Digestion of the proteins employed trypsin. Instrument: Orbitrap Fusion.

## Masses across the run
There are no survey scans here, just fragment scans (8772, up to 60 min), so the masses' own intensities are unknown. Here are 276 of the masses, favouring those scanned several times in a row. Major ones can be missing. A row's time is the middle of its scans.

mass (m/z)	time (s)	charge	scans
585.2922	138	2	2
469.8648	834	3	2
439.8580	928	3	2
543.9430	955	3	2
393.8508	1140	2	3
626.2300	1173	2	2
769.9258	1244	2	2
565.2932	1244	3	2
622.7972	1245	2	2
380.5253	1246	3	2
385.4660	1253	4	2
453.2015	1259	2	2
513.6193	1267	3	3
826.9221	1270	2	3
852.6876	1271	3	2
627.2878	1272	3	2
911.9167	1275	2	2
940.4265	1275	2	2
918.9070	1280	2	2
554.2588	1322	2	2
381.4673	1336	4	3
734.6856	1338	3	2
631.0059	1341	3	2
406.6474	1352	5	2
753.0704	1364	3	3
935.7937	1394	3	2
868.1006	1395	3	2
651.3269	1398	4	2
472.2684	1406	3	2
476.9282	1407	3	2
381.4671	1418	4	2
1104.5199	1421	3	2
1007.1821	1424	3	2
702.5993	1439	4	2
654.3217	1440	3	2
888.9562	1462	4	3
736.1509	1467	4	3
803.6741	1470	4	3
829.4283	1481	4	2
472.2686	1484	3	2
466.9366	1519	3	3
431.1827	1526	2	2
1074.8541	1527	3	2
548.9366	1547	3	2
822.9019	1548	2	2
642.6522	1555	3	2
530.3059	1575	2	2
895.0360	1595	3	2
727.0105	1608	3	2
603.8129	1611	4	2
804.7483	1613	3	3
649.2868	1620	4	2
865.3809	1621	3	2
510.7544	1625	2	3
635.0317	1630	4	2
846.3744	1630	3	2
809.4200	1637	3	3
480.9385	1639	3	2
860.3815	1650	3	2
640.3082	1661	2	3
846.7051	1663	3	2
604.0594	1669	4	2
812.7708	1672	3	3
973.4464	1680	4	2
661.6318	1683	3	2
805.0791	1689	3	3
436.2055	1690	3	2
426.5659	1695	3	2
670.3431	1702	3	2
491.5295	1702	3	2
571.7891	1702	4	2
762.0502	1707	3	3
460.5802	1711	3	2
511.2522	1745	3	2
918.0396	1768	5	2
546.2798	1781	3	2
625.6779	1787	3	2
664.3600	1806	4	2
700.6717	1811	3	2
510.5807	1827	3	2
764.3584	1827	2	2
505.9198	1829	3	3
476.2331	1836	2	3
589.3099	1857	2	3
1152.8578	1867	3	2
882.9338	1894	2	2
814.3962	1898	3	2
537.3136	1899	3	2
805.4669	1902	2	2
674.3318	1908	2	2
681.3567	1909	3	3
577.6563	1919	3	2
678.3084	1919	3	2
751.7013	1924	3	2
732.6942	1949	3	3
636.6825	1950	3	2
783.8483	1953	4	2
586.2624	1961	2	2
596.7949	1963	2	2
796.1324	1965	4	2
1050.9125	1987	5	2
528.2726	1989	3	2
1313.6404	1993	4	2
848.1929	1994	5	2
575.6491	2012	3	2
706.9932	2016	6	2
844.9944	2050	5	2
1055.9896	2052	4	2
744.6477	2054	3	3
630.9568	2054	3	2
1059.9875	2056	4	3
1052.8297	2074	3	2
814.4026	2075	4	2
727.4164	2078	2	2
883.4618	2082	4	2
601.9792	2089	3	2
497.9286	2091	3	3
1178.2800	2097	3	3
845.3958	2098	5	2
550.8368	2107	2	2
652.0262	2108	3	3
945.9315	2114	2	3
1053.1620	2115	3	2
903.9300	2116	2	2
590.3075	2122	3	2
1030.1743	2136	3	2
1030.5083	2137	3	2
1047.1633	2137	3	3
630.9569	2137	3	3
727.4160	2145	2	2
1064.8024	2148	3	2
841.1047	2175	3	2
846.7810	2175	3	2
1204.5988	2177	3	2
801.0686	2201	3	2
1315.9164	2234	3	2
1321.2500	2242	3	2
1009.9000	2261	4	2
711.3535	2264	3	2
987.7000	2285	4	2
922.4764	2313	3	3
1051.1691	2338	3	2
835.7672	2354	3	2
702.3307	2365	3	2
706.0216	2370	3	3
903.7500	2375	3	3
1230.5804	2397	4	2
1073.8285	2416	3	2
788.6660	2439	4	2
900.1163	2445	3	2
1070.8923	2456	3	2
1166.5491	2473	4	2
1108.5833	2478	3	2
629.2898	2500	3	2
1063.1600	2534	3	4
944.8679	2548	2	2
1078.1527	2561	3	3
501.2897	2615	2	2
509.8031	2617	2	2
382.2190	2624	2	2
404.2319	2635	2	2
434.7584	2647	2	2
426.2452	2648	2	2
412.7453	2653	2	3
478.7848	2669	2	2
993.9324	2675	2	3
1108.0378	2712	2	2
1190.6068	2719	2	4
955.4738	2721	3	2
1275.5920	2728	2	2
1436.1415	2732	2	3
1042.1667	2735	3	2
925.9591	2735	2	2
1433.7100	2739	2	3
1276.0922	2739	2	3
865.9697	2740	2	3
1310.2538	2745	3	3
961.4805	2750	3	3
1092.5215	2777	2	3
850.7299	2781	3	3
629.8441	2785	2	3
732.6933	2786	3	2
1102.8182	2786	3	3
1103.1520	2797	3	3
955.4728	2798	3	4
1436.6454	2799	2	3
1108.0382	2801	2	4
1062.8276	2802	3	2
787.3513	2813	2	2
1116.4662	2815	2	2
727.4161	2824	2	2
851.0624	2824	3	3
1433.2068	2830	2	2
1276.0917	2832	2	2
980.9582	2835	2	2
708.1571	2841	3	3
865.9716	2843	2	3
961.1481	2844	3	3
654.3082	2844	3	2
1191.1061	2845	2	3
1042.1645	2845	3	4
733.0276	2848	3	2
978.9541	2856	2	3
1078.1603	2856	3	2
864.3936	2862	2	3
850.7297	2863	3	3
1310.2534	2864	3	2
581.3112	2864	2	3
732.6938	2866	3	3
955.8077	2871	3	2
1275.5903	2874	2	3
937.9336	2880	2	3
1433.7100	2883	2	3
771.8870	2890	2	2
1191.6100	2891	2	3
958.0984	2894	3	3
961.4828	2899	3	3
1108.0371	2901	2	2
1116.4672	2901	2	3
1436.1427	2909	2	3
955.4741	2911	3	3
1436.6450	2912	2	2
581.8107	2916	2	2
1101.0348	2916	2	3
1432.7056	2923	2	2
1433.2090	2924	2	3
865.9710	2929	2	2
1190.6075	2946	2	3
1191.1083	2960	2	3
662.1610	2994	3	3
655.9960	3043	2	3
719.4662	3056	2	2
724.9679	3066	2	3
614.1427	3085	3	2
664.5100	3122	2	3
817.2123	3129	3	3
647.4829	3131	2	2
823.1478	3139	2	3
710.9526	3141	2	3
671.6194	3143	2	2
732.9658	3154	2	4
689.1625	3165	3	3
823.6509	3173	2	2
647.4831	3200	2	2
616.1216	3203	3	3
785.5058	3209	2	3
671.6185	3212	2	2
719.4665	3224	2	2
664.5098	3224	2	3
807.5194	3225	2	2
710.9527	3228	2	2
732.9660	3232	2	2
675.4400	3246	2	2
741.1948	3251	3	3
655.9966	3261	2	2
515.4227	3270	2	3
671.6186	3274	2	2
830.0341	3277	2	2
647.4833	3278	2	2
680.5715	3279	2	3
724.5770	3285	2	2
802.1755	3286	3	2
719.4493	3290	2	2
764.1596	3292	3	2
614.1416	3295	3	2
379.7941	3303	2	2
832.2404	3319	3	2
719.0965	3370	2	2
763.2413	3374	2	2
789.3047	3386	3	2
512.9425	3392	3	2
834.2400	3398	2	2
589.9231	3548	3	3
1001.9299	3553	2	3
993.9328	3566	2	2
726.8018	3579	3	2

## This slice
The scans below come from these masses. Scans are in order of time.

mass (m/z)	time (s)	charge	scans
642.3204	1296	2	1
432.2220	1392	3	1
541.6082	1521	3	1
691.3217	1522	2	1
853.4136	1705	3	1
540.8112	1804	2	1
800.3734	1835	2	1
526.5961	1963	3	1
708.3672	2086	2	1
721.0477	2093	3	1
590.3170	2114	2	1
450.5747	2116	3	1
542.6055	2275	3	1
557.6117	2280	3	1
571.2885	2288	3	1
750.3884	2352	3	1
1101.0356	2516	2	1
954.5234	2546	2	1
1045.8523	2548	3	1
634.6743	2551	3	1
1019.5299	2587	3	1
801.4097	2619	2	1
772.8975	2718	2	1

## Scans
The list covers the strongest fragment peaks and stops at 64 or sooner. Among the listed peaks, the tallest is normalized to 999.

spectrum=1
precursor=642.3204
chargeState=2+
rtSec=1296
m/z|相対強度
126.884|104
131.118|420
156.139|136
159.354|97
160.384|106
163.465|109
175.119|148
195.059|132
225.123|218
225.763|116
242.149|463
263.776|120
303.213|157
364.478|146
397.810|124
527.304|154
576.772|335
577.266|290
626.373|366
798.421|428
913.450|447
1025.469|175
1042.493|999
Labelled peaks: 1042.493 = y9+, 242.149 = b2+, 913.450 = y8+, 798.421 = y7+, 626.373 = y5+, 576.772 = y10-H2O++, 577.266 = y10-NH3++, 225.123 = b2-NH3+, 1025.469 = y9-NH3+, 303.213 = y2+, 527.304 = y4+, 175.119 = y1+
Peptide: LQEDGDVSHKR
Confidence: 99%

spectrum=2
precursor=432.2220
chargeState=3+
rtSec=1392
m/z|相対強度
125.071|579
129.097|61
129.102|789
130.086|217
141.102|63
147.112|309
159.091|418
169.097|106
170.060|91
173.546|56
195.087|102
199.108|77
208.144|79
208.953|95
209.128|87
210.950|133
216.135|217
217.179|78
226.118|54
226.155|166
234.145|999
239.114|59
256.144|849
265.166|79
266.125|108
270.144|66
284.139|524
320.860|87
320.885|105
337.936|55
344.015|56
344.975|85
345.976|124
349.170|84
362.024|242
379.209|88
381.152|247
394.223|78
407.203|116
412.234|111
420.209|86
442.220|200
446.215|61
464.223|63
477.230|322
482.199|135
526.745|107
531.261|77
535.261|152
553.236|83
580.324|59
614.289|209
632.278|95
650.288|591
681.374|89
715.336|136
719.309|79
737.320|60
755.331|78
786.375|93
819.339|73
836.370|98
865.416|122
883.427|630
Labelled peaks: 234.145 = y2+, 256.144 = internal PW-CO, 129.102 = y1-H2O+, 883.427 = y9+, 284.139 = internal PW, 159.091 = imm(W), 477.230 = y5+, 147.112 = y1+, 381.152 = internal HGAD, 130.086 = y1-NH3+, 216.135 = y2-H2O+, 614.289 = y6+, 442.220 = y9++, 226.155 = b2+, 535.261 = y10++, 715.336 = y7+, 865.416 = y9-H2O+, 407.203 = internal PATH, 412.234 = b3+, 266.125 = internal HGA, 526.745 = y10-NH3++, 169.097 = internal PA, 195.087 = internal HG, 786.375 = y8+, 681.374 = b6+, 209.128 = b2-NH3+, 420.209 = y4+, 349.170 = y3+, 208.144 = b2-H2O+, 394.223 = b3-H2O+, 531.261 = b10++, 270.144 = internal PAT, 464.223 = internal PATHG, 141.102 = internal PA-CO, 239.114 = internal TH, 580.324 = b5+
Peptide: KPWPATHGADSK
Confidence: 99%

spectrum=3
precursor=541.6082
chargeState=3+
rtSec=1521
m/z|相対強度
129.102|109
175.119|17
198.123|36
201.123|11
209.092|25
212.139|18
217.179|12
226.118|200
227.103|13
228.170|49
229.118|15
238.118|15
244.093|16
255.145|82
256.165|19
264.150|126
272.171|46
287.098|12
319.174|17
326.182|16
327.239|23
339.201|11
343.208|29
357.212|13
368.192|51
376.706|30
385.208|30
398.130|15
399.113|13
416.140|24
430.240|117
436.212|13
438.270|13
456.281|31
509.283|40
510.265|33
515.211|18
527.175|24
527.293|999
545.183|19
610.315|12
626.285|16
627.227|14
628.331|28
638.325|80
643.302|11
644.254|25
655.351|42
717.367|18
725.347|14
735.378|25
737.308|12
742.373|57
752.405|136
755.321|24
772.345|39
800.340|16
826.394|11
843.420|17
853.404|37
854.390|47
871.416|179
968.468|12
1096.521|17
Labelled peaks: 527.293 = y5+, 226.118 = internal PQ, 871.416 = b8+, 752.405 = y7+, 264.150 = y5++, 430.240 = y4+, 255.145 = y2-NH3+, 638.325 = y6-NH3+, 742.373 = b7+, 368.192 = y7-NH3++, 228.170 = b2+, 854.390 = b8-NH3+, 272.171 = y2+, 655.351 = y6+, 509.283 = y5-H2O+, 853.404 = b8-H2O+, 198.123 = internal PQ-CO, 510.265 = y5-NH3+, 456.281 = b4+, 376.706 = y7++, 343.208 = y3+, 628.331 = b6+, 209.092 = internal EP-H2O, 735.378 = y7-NH3+, 416.140 = internal EGDN, 327.239 = b3+, 1096.521 = b10+, 319.174 = y6-H2O++, 175.119 = y1+, 843.420 = a8+, 244.093 = internal NE, 326.182 = y3-NH3+, 229.118 = internal VE, 725.347 = b7-NH3+, 436.212 = b8++, 227.103 = internal EP, 357.212 = internal KVE, 438.270 = b4-H2O+, 968.468 = b9+, 287.098 = internal GDN, 610.315 = b6-H2O+, 201.123 = internal VE-CO, 339.201 = internal KVE-H2O
Peptide: VKVEGDNEPQPSAPR
Confidence: 95%

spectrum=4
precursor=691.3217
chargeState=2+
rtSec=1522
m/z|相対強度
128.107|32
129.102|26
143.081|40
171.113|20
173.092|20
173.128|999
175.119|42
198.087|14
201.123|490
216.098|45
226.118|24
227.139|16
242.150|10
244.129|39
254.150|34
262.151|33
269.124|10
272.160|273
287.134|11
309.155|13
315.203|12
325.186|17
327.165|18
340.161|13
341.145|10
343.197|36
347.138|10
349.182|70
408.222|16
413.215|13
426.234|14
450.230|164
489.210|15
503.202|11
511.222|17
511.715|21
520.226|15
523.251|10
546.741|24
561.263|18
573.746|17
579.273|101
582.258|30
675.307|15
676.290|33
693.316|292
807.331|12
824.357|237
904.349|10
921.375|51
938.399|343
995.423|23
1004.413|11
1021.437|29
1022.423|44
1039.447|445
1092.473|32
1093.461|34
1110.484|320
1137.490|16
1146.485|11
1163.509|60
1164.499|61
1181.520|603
Labelled peaks: 173.128 = a2+, 1181.520 = y11+, 201.123 = b2+, 1039.447 = y9+, 938.399 = y8+, 1110.484 = y10+, 693.316 = y6+, 272.160 = b3+, 824.357 = y7+, 450.230 = y4+, 579.273 = y5+, 349.182 = y3+, 1164.499 = y11-NH3+, 1163.509 = y11-H2O+, 921.375 = y8-NH3+, 216.098 = internal TN, 1022.423 = y9-NH3+, 175.119 = y1+, 143.081 = internal AA, 244.129 = internal AAT, 343.197 = b4+, 1093.461 = y10-NH3+, 254.150 = b3-H2O+, 262.151 = y2+, 676.290 = y6-NH3+, 1092.473 = y10-H2O+, 582.258 = y11-H2O++, 1021.437 = y9-H2O+, 226.118 = internal AAT-H2O, 546.741 = y10-H2O++, 511.715 = y9-NH3++, 173.092 = internal AT, 171.113 = internal VA, 561.263 = y5-H2O+, 511.222 = y9-H2O++, 325.186 = b4-H2O+, 675.307 = y6-H2O+, 520.226 = y9++, 198.087 = internal TN-H2O, 426.234 = b5-H2O+, 315.203 = a4+, 807.331 = y7-NH3+, 287.134 = internal ATN, 269.124 = internal ATN-H2O, 242.150 = internal VAA, 347.138 = internal TNM
Peptide: TVAATNMNETSSR
Confidence: 99%

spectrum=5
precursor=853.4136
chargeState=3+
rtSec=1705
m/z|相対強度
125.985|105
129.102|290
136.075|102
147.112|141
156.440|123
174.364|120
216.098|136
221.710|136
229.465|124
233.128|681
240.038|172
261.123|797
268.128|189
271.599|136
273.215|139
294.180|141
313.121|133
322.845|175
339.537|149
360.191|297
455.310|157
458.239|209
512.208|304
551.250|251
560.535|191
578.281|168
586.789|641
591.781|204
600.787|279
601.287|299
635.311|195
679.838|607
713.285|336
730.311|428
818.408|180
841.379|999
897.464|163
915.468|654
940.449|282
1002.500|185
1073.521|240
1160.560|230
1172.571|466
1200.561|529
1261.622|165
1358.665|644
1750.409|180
Labelled peaks: 841.379 = b7+, 261.123 = internal PY, 233.128 = internal PY-CO, 915.468 = y8+, 1358.665 = y13+, 679.838 = y13++, 1200.561 = b10+, 1172.571 = a10+, 713.285 = b6+, 512.208 = b4+, 601.287 = b10++ isotope, 360.191 = internal PYV, 129.102 = y1-H2O+, 600.787 = b10++, 551.250 = b9++, 1073.521 = y10+, 1160.560 = y11+, 458.239 = y8++, 591.781 = b10-H2O++, 1002.500 = y9+, 818.408 = y7+, 1261.622 = y12+, 897.464 = y8-H2O+, 294.180 = y2+, 147.112 = y1+, 216.098 = internal TN, 136.075 = imm(Y)
Peptide: [Gln->pyro-Glu]-QREDNSKPYVPTSASPHTNATFK
Confidence: 99%

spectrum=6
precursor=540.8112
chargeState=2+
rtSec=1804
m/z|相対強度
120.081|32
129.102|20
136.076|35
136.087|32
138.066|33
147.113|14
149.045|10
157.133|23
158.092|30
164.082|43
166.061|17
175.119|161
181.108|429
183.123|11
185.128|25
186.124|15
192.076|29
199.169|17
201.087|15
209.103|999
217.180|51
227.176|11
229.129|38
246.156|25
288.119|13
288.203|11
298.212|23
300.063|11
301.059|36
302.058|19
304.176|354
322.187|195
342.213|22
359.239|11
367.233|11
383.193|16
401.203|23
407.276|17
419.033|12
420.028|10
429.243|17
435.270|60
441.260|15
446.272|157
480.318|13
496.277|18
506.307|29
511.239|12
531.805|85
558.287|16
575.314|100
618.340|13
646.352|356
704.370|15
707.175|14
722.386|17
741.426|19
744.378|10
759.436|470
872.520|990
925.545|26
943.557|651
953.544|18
Labelled peaks: 209.103 = b2+, 872.520 = y8+, 943.557 = y9+, 759.436 = y7+, 181.108 = a2+, 646.352 = y6+, 304.176 = b3-H2O+, 322.187 = b3+, 175.119 = y1+, 446.272 = y4+, 575.314 = y5+, 531.805 = parent-H2O++, 435.270 = b4+, 229.129 = y2-NH3+, 158.092 = y1-NH3+, 506.307 = b5+, 925.545 = y9-H2O+, 185.128 = internal AL, 246.156 = y2+, 157.133 = internal AL-CO, 298.212 = internal ALL, 401.203 = internal LAES, 342.213 = y3-NH3+, 741.426 = y7-H2O+, 407.276 = a4+, 722.386 = b7+, 429.243 = y4-NH3+, 558.287 = y5-NH3+, 201.087 = internal AE, 704.370 = b7-H2O+, 288.119 = internal AES, 227.176 = internal LL, 359.239 = y3+
Peptide: HALLAESLAR
Confidence: 99%

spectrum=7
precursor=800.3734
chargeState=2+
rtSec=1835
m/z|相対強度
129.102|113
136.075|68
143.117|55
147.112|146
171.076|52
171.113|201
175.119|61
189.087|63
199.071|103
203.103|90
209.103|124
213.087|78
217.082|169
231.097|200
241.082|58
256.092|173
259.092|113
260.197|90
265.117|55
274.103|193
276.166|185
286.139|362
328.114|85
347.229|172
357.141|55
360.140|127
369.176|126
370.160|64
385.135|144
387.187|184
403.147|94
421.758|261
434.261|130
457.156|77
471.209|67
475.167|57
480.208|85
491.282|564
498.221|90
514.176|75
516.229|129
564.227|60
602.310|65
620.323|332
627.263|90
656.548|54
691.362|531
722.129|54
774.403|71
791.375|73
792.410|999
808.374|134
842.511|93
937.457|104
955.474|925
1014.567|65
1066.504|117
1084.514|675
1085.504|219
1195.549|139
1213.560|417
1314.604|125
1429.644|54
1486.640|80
Labelled peaks: 792.410 = y8+, 955.474 = y9+, 1084.514 = y10+, 491.282 = y5+, 691.362 = y7+, 1213.560 = y11+, 286.139 = b3+, 620.323 = y6+, 171.113 = b2+, 231.097 = internal TE, 274.103 = internal GDT, 387.187 = b4+, 256.092 = internal GDT-H2O, 347.229 = y3+, 217.082 = internal DT, 147.112 = y1+, 1195.549 = y11-H2O+, 434.261 = y4+, 516.229 = b5+, 360.140 = internal TEE, 369.176 = b4-H2O+, 1314.604 = y12+, 1066.504 = y10-H2O+, 129.102 = y1-H2O+, 259.092 = internal EE, 937.457 = y9-H2O+, 199.071 = internal DT-H2O, 403.147 = internal GDTE, 260.197 = y2+, 498.221 = b5-H2O+, 627.263 = b6-H2O+, 203.103 = internal TE-CO, 1486.640 = y14+, 213.087 = internal TE-H2O, 791.375 = parent-H2O++, 774.403 = y8-H2O+, 136.075 = imm(Y), 602.310 = y6-H2O+, 189.087 = internal DT-CO, 241.082 = internal EE-H2O, 475.167 = internal DTEE, 143.117 = a2+, 265.117 = internal YT, 1429.644 = y13+
Peptide: LGDTEEYTAEGSSIK
Confidence: 99%

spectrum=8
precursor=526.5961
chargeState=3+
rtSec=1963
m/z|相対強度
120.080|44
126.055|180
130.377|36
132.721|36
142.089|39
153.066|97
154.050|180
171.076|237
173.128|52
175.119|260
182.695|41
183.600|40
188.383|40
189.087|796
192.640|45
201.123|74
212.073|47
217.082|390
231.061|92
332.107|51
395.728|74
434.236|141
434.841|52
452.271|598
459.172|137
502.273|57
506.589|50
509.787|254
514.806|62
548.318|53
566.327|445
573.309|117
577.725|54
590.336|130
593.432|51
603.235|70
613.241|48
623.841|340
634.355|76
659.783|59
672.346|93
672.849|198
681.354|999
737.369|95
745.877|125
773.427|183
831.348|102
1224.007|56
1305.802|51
Labelled peaks: 681.354 = y12++, 189.087 = a2+, 452.271 = y8++, 566.327 = y10++, 217.082 = b2+, 623.841 = y11++, 175.119 = y1+, 509.787 = y9++, 773.427 = y7-NH3+, 459.172 = internal DDLD, 590.336 = y5+, 745.877 = y13++, 573.309 = y5-NH3+, 672.346 = y12-H2O++, 231.061 = internal DD, 395.728 = y7++, 201.123 = internal LS, 502.273 = y4-NH3+, 173.128 = internal LS-CO, 332.107 = b3+
Peptide: SEDDLDLSIASTRR
Confidence: 75%
Also possible: SEDDLDLSLASTRR (confidence 25%)
These differ only by I and L, which have the same mass.

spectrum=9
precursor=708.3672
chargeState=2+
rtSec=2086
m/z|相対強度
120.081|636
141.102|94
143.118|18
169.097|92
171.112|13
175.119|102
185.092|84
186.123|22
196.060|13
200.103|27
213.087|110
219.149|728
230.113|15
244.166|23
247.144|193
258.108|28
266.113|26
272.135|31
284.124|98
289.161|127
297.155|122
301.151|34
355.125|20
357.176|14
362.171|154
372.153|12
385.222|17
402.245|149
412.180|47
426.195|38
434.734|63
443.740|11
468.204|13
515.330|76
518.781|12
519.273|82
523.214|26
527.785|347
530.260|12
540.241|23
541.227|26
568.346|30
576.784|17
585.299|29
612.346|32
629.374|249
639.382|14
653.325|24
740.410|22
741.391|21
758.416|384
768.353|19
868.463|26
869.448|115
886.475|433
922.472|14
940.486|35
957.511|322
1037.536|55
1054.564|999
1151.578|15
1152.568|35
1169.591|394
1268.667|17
Labelled peaks: 1054.564 = y9+, 219.149 = a2+, 120.081 = imm(F), 886.475 = y7+, 1169.591 = y10+, 758.416 = y6+, 527.785 = y9++, 957.511 = y8+, 629.374 = y5+, 247.144 = b2+, 362.171 = b3+, 402.245 = y3+, 289.161 = y2+, 297.155 = internal PAQ, 869.448 = y7-NH3+, 213.087 = internal DP, 175.119 = y1+, 284.124 = internal DPA, 141.102 = internal PA-CO, 169.097 = internal PA, 185.092 = internal DP-CO, 519.273 = y9-NH3++, 515.330 = y4+, 434.734 = y7-H2O++, 1037.536 = y9-NH3+, 412.180 = internal DPAQ, 426.195 = internal PAQE, 1152.568 = y10-NH3+, 940.486 = y8-NH3+, 612.346 = y5-NH3+, 272.135 = y2-NH3+, 585.299 = y10++, 258.108 = internal QE, 200.103 = internal AQ, 868.463 = y7-H2O+, 653.325 = internal PAQENI, 540.241 = internal PAQEN, 740.410 = y6-H2O+, 741.391 = y6-NH3+, 385.222 = y3-NH3+, 576.784 = y10-NH3++, 1268.667 = y11+, 230.113 = internal QE-CO, 1151.578 = y10-H2O+, 357.176 = internal ENI, 530.260 = b5+, 372.153 = internal QEN, 518.781 = y9-H2O++, 443.740 = y7++
Peptide: FVDPAQENIINR
Confidence: 50%
Also possible: FVDPAQENLINR (confidence 50%)
These differ only by I and L, which have the same mass.

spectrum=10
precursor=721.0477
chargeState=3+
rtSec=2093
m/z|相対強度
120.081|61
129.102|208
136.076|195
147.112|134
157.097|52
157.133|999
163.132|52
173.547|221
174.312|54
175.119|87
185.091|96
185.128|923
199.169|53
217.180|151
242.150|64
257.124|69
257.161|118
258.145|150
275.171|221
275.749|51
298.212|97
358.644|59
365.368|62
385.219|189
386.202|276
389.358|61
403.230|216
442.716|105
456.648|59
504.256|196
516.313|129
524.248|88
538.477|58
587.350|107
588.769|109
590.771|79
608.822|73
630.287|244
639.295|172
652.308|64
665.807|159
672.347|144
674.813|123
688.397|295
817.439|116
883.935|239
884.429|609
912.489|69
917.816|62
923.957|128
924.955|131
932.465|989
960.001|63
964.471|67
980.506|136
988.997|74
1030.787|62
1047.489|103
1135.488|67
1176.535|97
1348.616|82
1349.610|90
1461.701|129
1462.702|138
Labelled peaks: 157.133 = a2+, 932.465 = y16++, 185.128 = b2+, 688.397 = y6+, 386.202 = y3-NH3+, 883.935 = y15++, 275.171 = y2+, 403.230 = y3+, 129.102 = y1-H2O+, 504.256 = internal PSYR, 136.076 = imm(Y), 385.219 = y3-H2O+, 258.145 = y2-NH3+, 672.347 = internal PSYRPA, 980.506 = y8+, 147.112 = y1+, 516.313 = y4+, 923.957 = y16-NH3++, 257.161 = y2-H2O+, 817.439 = y7+, 587.350 = y5+, 298.212 = b3+, 185.091 = internal PS, 257.124 = internal QQ, 242.150 = internal IQ, 157.097 = internal PS-CO
Peptide: ALLPSYRPAPDYETAIQQK
Confidence: 99%

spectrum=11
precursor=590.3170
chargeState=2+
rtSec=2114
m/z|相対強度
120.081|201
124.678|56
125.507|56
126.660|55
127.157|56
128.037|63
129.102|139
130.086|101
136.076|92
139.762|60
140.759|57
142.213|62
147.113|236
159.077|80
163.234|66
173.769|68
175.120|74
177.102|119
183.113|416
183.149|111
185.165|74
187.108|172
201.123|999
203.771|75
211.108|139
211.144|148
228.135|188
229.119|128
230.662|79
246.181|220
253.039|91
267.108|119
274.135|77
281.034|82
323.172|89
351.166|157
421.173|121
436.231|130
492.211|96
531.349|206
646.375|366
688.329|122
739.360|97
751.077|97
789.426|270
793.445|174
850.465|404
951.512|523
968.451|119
Labelled peaks: 201.123 = a2+, 951.512 = y9+, 850.465 = y8+, 646.375 = y6+, 147.113 = y1+, 246.181 = y2+, 531.349 = y5+, 120.081 = imm(F), 793.445 = y7+, 129.102 = y1-H2O+, 211.108 = b2-H2O+, 229.119 = b2+, 421.173 = internal TGFD, 130.086 = y1-NH3+, 159.077 = internal TG
Peptide: EVTGFDATIVK
Confidence: 99%

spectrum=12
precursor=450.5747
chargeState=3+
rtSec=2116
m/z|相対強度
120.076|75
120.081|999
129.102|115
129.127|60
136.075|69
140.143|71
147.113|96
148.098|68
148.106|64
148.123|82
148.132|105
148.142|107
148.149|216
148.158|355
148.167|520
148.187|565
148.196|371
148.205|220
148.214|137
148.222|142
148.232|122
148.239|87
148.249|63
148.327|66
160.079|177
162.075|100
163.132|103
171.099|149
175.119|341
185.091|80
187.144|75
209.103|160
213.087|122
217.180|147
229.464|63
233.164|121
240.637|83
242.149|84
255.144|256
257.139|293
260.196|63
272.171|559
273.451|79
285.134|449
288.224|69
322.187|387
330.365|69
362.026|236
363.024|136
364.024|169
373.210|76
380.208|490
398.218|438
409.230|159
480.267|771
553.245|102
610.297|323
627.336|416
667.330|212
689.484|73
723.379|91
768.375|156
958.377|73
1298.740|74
Labelled peaks: 120.081 = imm(F), 480.267 = y4+, 272.171 = y2+, 380.208 = b3-H2O+, 285.134 = b2+, 398.218 = b3+, 627.336 = y5+, 175.119 = y1+, 610.297 = b5+, 257.139 = a2+, 255.144 = y2-NH3+, 209.103 = internal AH, 409.230 = y3+, 213.087 = internal PD, 723.379 = b6+, 240.637 = y4++, 185.091 = internal PD-CO
Peptide: HFLPDLFAHPR
Confidence: 99%

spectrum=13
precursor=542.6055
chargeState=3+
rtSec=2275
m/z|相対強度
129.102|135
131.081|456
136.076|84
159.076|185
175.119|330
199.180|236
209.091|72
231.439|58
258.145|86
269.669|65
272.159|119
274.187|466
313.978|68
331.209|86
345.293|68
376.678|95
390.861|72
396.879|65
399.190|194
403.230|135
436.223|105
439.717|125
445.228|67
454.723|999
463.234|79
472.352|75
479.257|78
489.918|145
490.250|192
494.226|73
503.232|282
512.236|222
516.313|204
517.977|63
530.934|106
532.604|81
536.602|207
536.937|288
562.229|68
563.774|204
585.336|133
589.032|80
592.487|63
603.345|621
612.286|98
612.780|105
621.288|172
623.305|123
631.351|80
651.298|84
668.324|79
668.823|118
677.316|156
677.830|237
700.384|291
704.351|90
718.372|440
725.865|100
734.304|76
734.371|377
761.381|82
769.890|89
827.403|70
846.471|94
Labelled peaks: 454.723 = b8++, 603.345 = y5+, 274.187 = y2+, 131.081 = a2+, 718.372 = y6+, 734.371 = y12++, 175.119 = y1+, 536.937 = parent-H2O+++ isotope, 503.232 = b9-H2O++, 677.830 = y11++, 512.236 = b9++, 536.602 = parent-H2O+++, 516.313 = y4+, 563.774 = y9++, 490.250 = y12+++ isotope, 159.076 = b2+, 621.288 = y10++, 489.918 = y12+++, 403.230 = y3+, 585.336 = y5-H2O+, 272.159 = b3+, 668.823 = y11-H2O++, 846.471 = y7+, 769.890 = y13++, 761.381 = y13-NH3++
Peptide: SALLDLEKDSLEVR + a calcium ion in place of two protons (+37.947 Da) (site open)
Confidence: 90%

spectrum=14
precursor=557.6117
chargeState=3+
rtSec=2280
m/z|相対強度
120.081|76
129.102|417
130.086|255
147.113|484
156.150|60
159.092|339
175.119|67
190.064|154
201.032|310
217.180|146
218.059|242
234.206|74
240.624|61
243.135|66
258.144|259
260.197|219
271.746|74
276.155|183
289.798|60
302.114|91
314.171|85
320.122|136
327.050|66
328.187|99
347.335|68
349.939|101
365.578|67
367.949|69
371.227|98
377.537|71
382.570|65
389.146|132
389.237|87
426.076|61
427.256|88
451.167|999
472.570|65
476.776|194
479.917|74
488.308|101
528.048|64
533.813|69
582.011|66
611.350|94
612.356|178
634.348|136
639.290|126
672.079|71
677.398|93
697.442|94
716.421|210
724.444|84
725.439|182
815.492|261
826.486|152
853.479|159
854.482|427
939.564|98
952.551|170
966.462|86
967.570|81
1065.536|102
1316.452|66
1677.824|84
Labelled peaks: 147.113 = y1+, 129.102 = y1-H2O+, 159.092 = imm(W), 815.492 = y7+, 258.144 = y2-H2O+, 130.086 = y1-NH3+, 218.059 = b2+, 716.421 = y6+, 476.776 = y8++, 276.155 = y2+, 952.551 = y8+, 190.064 = a2+, 634.348 = y11++, 389.146 = internal WDS, 488.308 = y4+, 328.187 = internal VVE, 371.227 = y3-H2O+, 427.256 = internal VVEV, 389.237 = y3+
Peptide: GC[Carbamidomethyl]WDSIHVVEVIEK
Confidence: 99%

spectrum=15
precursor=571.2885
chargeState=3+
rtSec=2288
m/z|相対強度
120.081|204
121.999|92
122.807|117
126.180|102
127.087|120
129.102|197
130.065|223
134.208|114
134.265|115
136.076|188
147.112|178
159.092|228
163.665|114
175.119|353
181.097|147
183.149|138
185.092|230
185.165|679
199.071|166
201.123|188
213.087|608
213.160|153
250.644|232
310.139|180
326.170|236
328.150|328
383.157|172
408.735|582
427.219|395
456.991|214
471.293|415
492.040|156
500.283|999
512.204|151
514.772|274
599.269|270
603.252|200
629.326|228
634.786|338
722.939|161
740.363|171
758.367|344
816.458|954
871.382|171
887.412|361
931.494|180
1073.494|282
Labelled peaks: 500.283 = y4+, 185.165 = a2+, 427.219 = internal VPTE, 887.412 = y7+, 175.119 = y1+, 758.367 = y6+, 328.150 = internal PTE, 1073.494 = y8+, 326.170 = internal EPV, 250.644 = y4++, 159.092 = imm(W), 629.326 = y5+, 310.139 = internal PTE-H2O, 740.363 = y6-H2O+, 213.160 = b2+
Peptide: LVPTEVWEEEPVER
Confidence: 99%

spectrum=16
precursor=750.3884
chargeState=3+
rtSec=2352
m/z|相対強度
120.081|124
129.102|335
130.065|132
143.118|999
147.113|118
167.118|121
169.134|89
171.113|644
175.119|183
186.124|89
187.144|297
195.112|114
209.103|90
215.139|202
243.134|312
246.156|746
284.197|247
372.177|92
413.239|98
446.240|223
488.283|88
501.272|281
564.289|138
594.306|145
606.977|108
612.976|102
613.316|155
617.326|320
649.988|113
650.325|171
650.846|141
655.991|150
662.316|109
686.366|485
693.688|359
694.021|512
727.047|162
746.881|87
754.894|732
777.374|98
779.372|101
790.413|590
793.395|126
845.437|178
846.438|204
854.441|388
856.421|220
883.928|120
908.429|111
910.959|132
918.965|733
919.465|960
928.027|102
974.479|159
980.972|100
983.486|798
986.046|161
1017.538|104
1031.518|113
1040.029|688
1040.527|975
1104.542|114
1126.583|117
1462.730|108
Labelled peaks: 143.118 = a2+, 1040.527 = y18++ isotope, 919.465 = y16++ isotope, 983.486 = y17++, 246.156 = y2+, 918.965 = y16++, 754.894 = y13++, 1040.029 = y18++, 171.113 = b2+, 790.413 = y14++, 694.021 = y18+++ isotope, 686.366 = y12++, 854.441 = y15++, 693.688 = y18+++, 617.326 = y5+, 243.134 = internal LE, 501.272 = y8++, 284.197 = b3+, 215.139 = internal LE-CO, 175.119 = y1+, 845.437 = y7+, 974.479 = y17-H2O++, 655.991 = y17+++, 594.306 = y10++, 650.846 = y11++, 1031.518 = y18-NH3++, 413.239 = b4+, 372.177 = internal LEE, 209.103 = internal AH, 488.283 = y4+
Peptide: AVLEEQAHALADRLDELEAR
Confidence: 99%

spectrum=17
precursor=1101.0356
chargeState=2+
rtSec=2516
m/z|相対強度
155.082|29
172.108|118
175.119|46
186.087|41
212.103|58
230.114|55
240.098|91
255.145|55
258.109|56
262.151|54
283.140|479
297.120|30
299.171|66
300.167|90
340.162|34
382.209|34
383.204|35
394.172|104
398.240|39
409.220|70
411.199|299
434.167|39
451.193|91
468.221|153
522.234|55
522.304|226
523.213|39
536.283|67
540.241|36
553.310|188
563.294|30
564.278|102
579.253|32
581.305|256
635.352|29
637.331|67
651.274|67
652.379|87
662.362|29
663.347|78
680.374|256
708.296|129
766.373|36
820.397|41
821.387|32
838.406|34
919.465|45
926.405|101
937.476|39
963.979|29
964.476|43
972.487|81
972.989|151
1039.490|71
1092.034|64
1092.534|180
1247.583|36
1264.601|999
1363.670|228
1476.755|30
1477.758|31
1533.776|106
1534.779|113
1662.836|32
Labelled peaks: 1264.601 = y10+, 283.140 = internal PGQ, 411.199 = internal PGQQ, 581.305 = internal PGQQGI, 1363.670 = y11+, 522.304 = y4+, 1092.534 = parent-NH3++, 468.221 = internal PGQQG, 972.989 = y17++ isotope, 708.296 = b7-NH3+, 1534.779 = y13+ isotope, 1533.776 = y13+, 394.172 = b4-H2O+, 926.405 = y7+, 240.098 = b2-H2O+, 972.487 = y17++, 1039.490 = y8+, 409.220 = y3+, 651.274 = b6-NH3+, 637.331 = y5+, 299.171 = internal QGI, 1092.034 = parent-H2O++, 258.109 = b2+, 230.114 = a2+, 522.234 = b5-H2O+, 262.151 = y2+, 175.119 = y1+, 919.465 = b9-H2O+, 964.476 = y17-NH3++ isotope, 186.087 = internal GQ, 820.397 = b8-H2O+, 398.240 = internal QGIV, 937.476 = b9+, 523.213 = b5-NH3+, 1247.583 = y10-NH3+, 766.373 = y6+, 540.241 = b5+, 838.406 = b8+, 821.387 = b8-NH3+, 1477.758 = y12+ isotope, 1476.755 = y12+, 155.082 = internal PG, 963.979 = y17-NH3++
Peptide: QEPGQQGIVPQLC[Carbamidomethyl]EDLFSR
Confidence: 99%

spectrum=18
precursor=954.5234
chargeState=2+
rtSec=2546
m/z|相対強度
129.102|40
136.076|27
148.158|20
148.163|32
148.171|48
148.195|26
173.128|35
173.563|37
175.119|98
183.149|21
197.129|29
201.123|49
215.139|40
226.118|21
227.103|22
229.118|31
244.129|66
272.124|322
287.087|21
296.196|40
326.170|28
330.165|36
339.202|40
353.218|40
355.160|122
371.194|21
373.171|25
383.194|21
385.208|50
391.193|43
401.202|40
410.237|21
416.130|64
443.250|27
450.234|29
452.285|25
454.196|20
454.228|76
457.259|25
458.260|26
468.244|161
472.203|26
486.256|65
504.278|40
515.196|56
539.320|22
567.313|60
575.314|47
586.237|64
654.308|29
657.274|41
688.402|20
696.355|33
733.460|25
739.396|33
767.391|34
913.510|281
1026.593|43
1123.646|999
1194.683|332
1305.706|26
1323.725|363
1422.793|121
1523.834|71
Labelled peaks: 1123.646 = y10+, 1323.725 = y12+, 1194.683 = y11+, 272.124 = b3+, 913.510 = y8+, 468.244 = b5-H2O+, 1422.793 = y13+, 175.119 = y1+, 1523.834 = y14+, 244.129 = a3+, 486.256 = b5+, 567.313 = b6-H2O+, 385.208 = b4+, 201.123 = internal TV, 575.314 = y5+, 1026.593 = y9+, 391.193 = y3+, 401.202 = internal TVEA, 215.139 = internal LT, 504.278 = y4+, 339.202 = internal LPQ, 330.165 = internal TVE, 173.128 = internal TV-CO, 767.391 = b8-H2O+, 696.355 = b7-H2O+, 229.118 = internal VE, 197.129 = internal LT-H2O, 443.250 = internal LTVE, 1305.706 = y12-H2O+, 458.260 = a5+, 452.285 = internal LPQL, 410.237 = internal PQLA, 226.118 = internal PQ, 688.402 = y6+
Peptide: DGVLTVEAPLPQLAITDR
Confidence: 99%

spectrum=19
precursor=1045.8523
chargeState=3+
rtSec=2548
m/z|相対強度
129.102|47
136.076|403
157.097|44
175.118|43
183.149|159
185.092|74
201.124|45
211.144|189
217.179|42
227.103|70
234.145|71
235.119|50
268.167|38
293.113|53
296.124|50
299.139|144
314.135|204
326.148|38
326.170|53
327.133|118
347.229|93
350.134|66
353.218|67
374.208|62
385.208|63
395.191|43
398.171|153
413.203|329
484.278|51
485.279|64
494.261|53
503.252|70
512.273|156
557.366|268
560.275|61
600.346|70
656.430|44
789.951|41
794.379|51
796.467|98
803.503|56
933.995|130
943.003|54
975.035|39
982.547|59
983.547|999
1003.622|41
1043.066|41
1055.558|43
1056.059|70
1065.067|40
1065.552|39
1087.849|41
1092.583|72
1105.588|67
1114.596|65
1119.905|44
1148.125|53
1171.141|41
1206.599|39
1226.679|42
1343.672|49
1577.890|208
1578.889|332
Labelled peaks: 136.076 = imm(Y), 557.366 = y5+, 398.171 = b3+, 299.139 = a2+, 327.133 = b2+, 347.229 = y3+, 234.145 = y2+, 803.503 = y7+, 129.102 = y1-H2O+, 656.430 = y6+, 1003.622 = y9+
Peptide: YYAVNIPLRDGMDDESYESIFVPIISK via the M+1 peak
Confidence: 90%

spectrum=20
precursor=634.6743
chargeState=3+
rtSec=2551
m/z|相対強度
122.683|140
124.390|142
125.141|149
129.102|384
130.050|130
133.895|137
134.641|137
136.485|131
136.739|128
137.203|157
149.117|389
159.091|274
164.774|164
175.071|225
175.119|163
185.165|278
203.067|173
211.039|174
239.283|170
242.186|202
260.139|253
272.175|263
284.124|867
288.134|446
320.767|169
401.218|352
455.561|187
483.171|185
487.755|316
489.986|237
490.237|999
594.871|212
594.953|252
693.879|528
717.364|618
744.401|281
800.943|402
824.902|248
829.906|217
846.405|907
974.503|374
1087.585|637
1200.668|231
Labelled peaks: 490.237 = y5+, 846.405 = y8+, 284.124 = b3-H2O+, 1087.585 = y10+, 717.364 = y7+, 693.879 = y12++, 288.134 = internal TW, 800.943 = y14++, 974.503 = y9+, 401.218 = internal LTW, 487.755 = y9++, 744.401 = y13++, 159.091 = imm(W), 260.139 = internal TW-CO, 1200.668 = y11+, 175.071 = a2+, 242.186 = internal LK, 203.067 = b2+, 175.119 = y1+
Peptide: DSVLTWLLKENLGGNSR
Confidence: 99%

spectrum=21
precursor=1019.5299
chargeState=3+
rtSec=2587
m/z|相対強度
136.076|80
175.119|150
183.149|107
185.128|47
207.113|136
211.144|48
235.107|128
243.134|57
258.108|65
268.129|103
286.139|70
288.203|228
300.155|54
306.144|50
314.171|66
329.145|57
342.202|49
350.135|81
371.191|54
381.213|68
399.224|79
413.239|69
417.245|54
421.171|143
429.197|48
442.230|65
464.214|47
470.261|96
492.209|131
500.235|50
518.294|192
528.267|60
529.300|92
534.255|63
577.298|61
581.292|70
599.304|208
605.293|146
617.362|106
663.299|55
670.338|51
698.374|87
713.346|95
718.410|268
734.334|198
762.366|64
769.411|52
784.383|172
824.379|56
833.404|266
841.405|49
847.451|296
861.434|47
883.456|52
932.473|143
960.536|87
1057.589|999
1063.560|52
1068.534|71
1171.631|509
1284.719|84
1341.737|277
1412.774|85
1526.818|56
Labelled peaks: 1057.589 = y9+, 1171.631 = y10+, 847.451 = y7+, 1341.737 = y12+, 718.410 = y6+, 833.404 = b8+, 288.203 = y2+, 599.304 = internal PSTLAE, 734.334 = b7+, 518.294 = y4+, 175.119 = y1+, 605.293 = b6+, 932.473 = b9+, 421.171 = b4+, 207.113 = a2+, 492.209 = b5+, 235.107 = b2+, 183.149 = internal PI-CO, 617.362 = y5+, 268.129 = internal PST-H2O, 470.261 = internal PSTLA, 529.300 = y9++, 698.374 = y13-NH3++, 960.536 = y8+, 1412.774 = y13+, 1284.719 = y11+, 350.135 = internal YAD, 136.076 = imm(Y), 399.224 = internal PSTL, 286.139 = internal PST, 413.239 = internal ALEV, 314.171 = internal ALE, 258.108 = internal ADA, 577.298 = a6+, 243.134 = internal LE, 1526.818 = y14+, 417.245 = y3+, 371.191 = internal ADAL, 300.155 = internal DAL, 306.144 = b3+, 342.202 = internal LEV, 429.197 = internal DALE, 211.144 = internal PI, 185.128 = internal AL, 464.214 = a5+
Peptide: AYADALEVVPSTLAENAGLNPIETVTELR
Confidence: 99%

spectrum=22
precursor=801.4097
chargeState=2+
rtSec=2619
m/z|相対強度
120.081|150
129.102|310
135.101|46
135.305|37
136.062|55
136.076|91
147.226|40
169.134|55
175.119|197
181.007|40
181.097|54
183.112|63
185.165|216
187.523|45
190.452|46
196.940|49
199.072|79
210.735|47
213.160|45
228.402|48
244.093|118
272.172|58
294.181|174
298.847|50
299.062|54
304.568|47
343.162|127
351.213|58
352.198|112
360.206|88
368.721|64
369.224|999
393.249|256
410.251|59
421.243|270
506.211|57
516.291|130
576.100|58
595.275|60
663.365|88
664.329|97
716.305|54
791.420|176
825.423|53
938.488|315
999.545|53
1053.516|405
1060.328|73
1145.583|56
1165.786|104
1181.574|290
Labelled peaks: 369.224 = y3+, 1053.516 = y8+, 938.488 = y7+, 1181.574 = y9+, 421.243 = b4+, 393.249 = a4+, 185.165 = internal IV-CO, 175.119 = y1+, 791.420 = y6+, 294.181 = a3+, 120.081 = imm(F), 516.291 = y4+, 343.162 = internal VQD, 244.093 = internal QD, 352.198 = y3-NH3+, 664.329 = b6+, 663.365 = y5+, 272.172 = y2+, 351.213 = y3-H2O+, 181.097 = a2+, 213.160 = internal IV
Peptide: [Gln->pyro-Glu]-QPIVQDFQFFPPR
Confidence: 99%

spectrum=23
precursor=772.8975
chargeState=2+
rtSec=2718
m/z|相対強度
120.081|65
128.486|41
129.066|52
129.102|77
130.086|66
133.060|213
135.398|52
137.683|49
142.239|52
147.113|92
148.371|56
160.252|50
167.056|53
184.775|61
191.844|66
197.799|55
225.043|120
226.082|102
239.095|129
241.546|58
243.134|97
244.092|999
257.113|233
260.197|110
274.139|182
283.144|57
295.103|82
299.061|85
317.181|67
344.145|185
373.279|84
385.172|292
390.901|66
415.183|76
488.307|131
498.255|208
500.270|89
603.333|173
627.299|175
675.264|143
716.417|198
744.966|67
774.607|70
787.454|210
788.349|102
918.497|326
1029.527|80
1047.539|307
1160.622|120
Labelled peaks: 244.092 = internal DQ, 918.497 = y8+, 1047.539 = y9+, 385.172 = b3+, 257.113 = b2+, 787.454 = y7+, 498.255 = b4+, 716.417 = y6+, 344.145 = internal LDD, 627.299 = b5+, 603.333 = y5+, 488.307 = y4+, 1160.622 = y10+, 260.197 = y2+, 243.134 = internal IE, 147.113 = y1+, 373.279 = y3+, 1029.527 = y9-H2O+, 129.102 = y1-H2O+, 415.183 = internal ALDD, 130.086 = y1-NH3+
Peptide: [Acetyl]-VDQIEMALDDIIK
Confidence: 99%

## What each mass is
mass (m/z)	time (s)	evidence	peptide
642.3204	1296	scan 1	LQEDGDVSHKR
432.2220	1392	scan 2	KPWPATHGADSK
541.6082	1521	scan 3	VKVEGDNEPQPSAPR
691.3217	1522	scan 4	TVAATNMNETSSR
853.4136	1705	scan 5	[Gln->pyro-Glu]-QREDNSKPYVPTSASPHTNATFK
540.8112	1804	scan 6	HALLAESLAR
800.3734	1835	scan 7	LGDTEEYTAEGSSIK
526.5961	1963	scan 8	SEDDLDLSIASTRR (I or L uncertain)
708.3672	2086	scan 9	FVDPAQENIINR (I or L uncertain)
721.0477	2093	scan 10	ALLPSYRPAPDYETAIQQK
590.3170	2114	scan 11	EVTGFDATIVK
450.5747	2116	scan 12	HFLPDLFAHPR
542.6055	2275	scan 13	SALLDLEKDSLEVR, carrying a calcium ion in place of two protons (+37.947 Da) at an undetermined site
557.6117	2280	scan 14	GC[Carbamidomethyl]WDSIHVVEVIEK
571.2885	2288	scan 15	LVPTEVWEEEPVER
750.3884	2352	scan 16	AVLEEQAHALADRLDELEAR
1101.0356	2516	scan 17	QEPGQQGIVPQLC[Carbamidomethyl]EDLFSR
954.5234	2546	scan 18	DGVLTVEAPLPQLAITDR
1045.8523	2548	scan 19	YYAVNIPLRDGMDDESYESIFVPIISK via the M+1 peak
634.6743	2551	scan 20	DSVLTWLLKENLGGNSR
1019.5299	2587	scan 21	AYADALEVVPSTLAENAGLNPIETVTELR
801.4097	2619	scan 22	[Gln->pyro-Glu]-QPIVQDFQFFPPR
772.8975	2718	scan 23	[Acetyl]-VDQIEMALDDIIK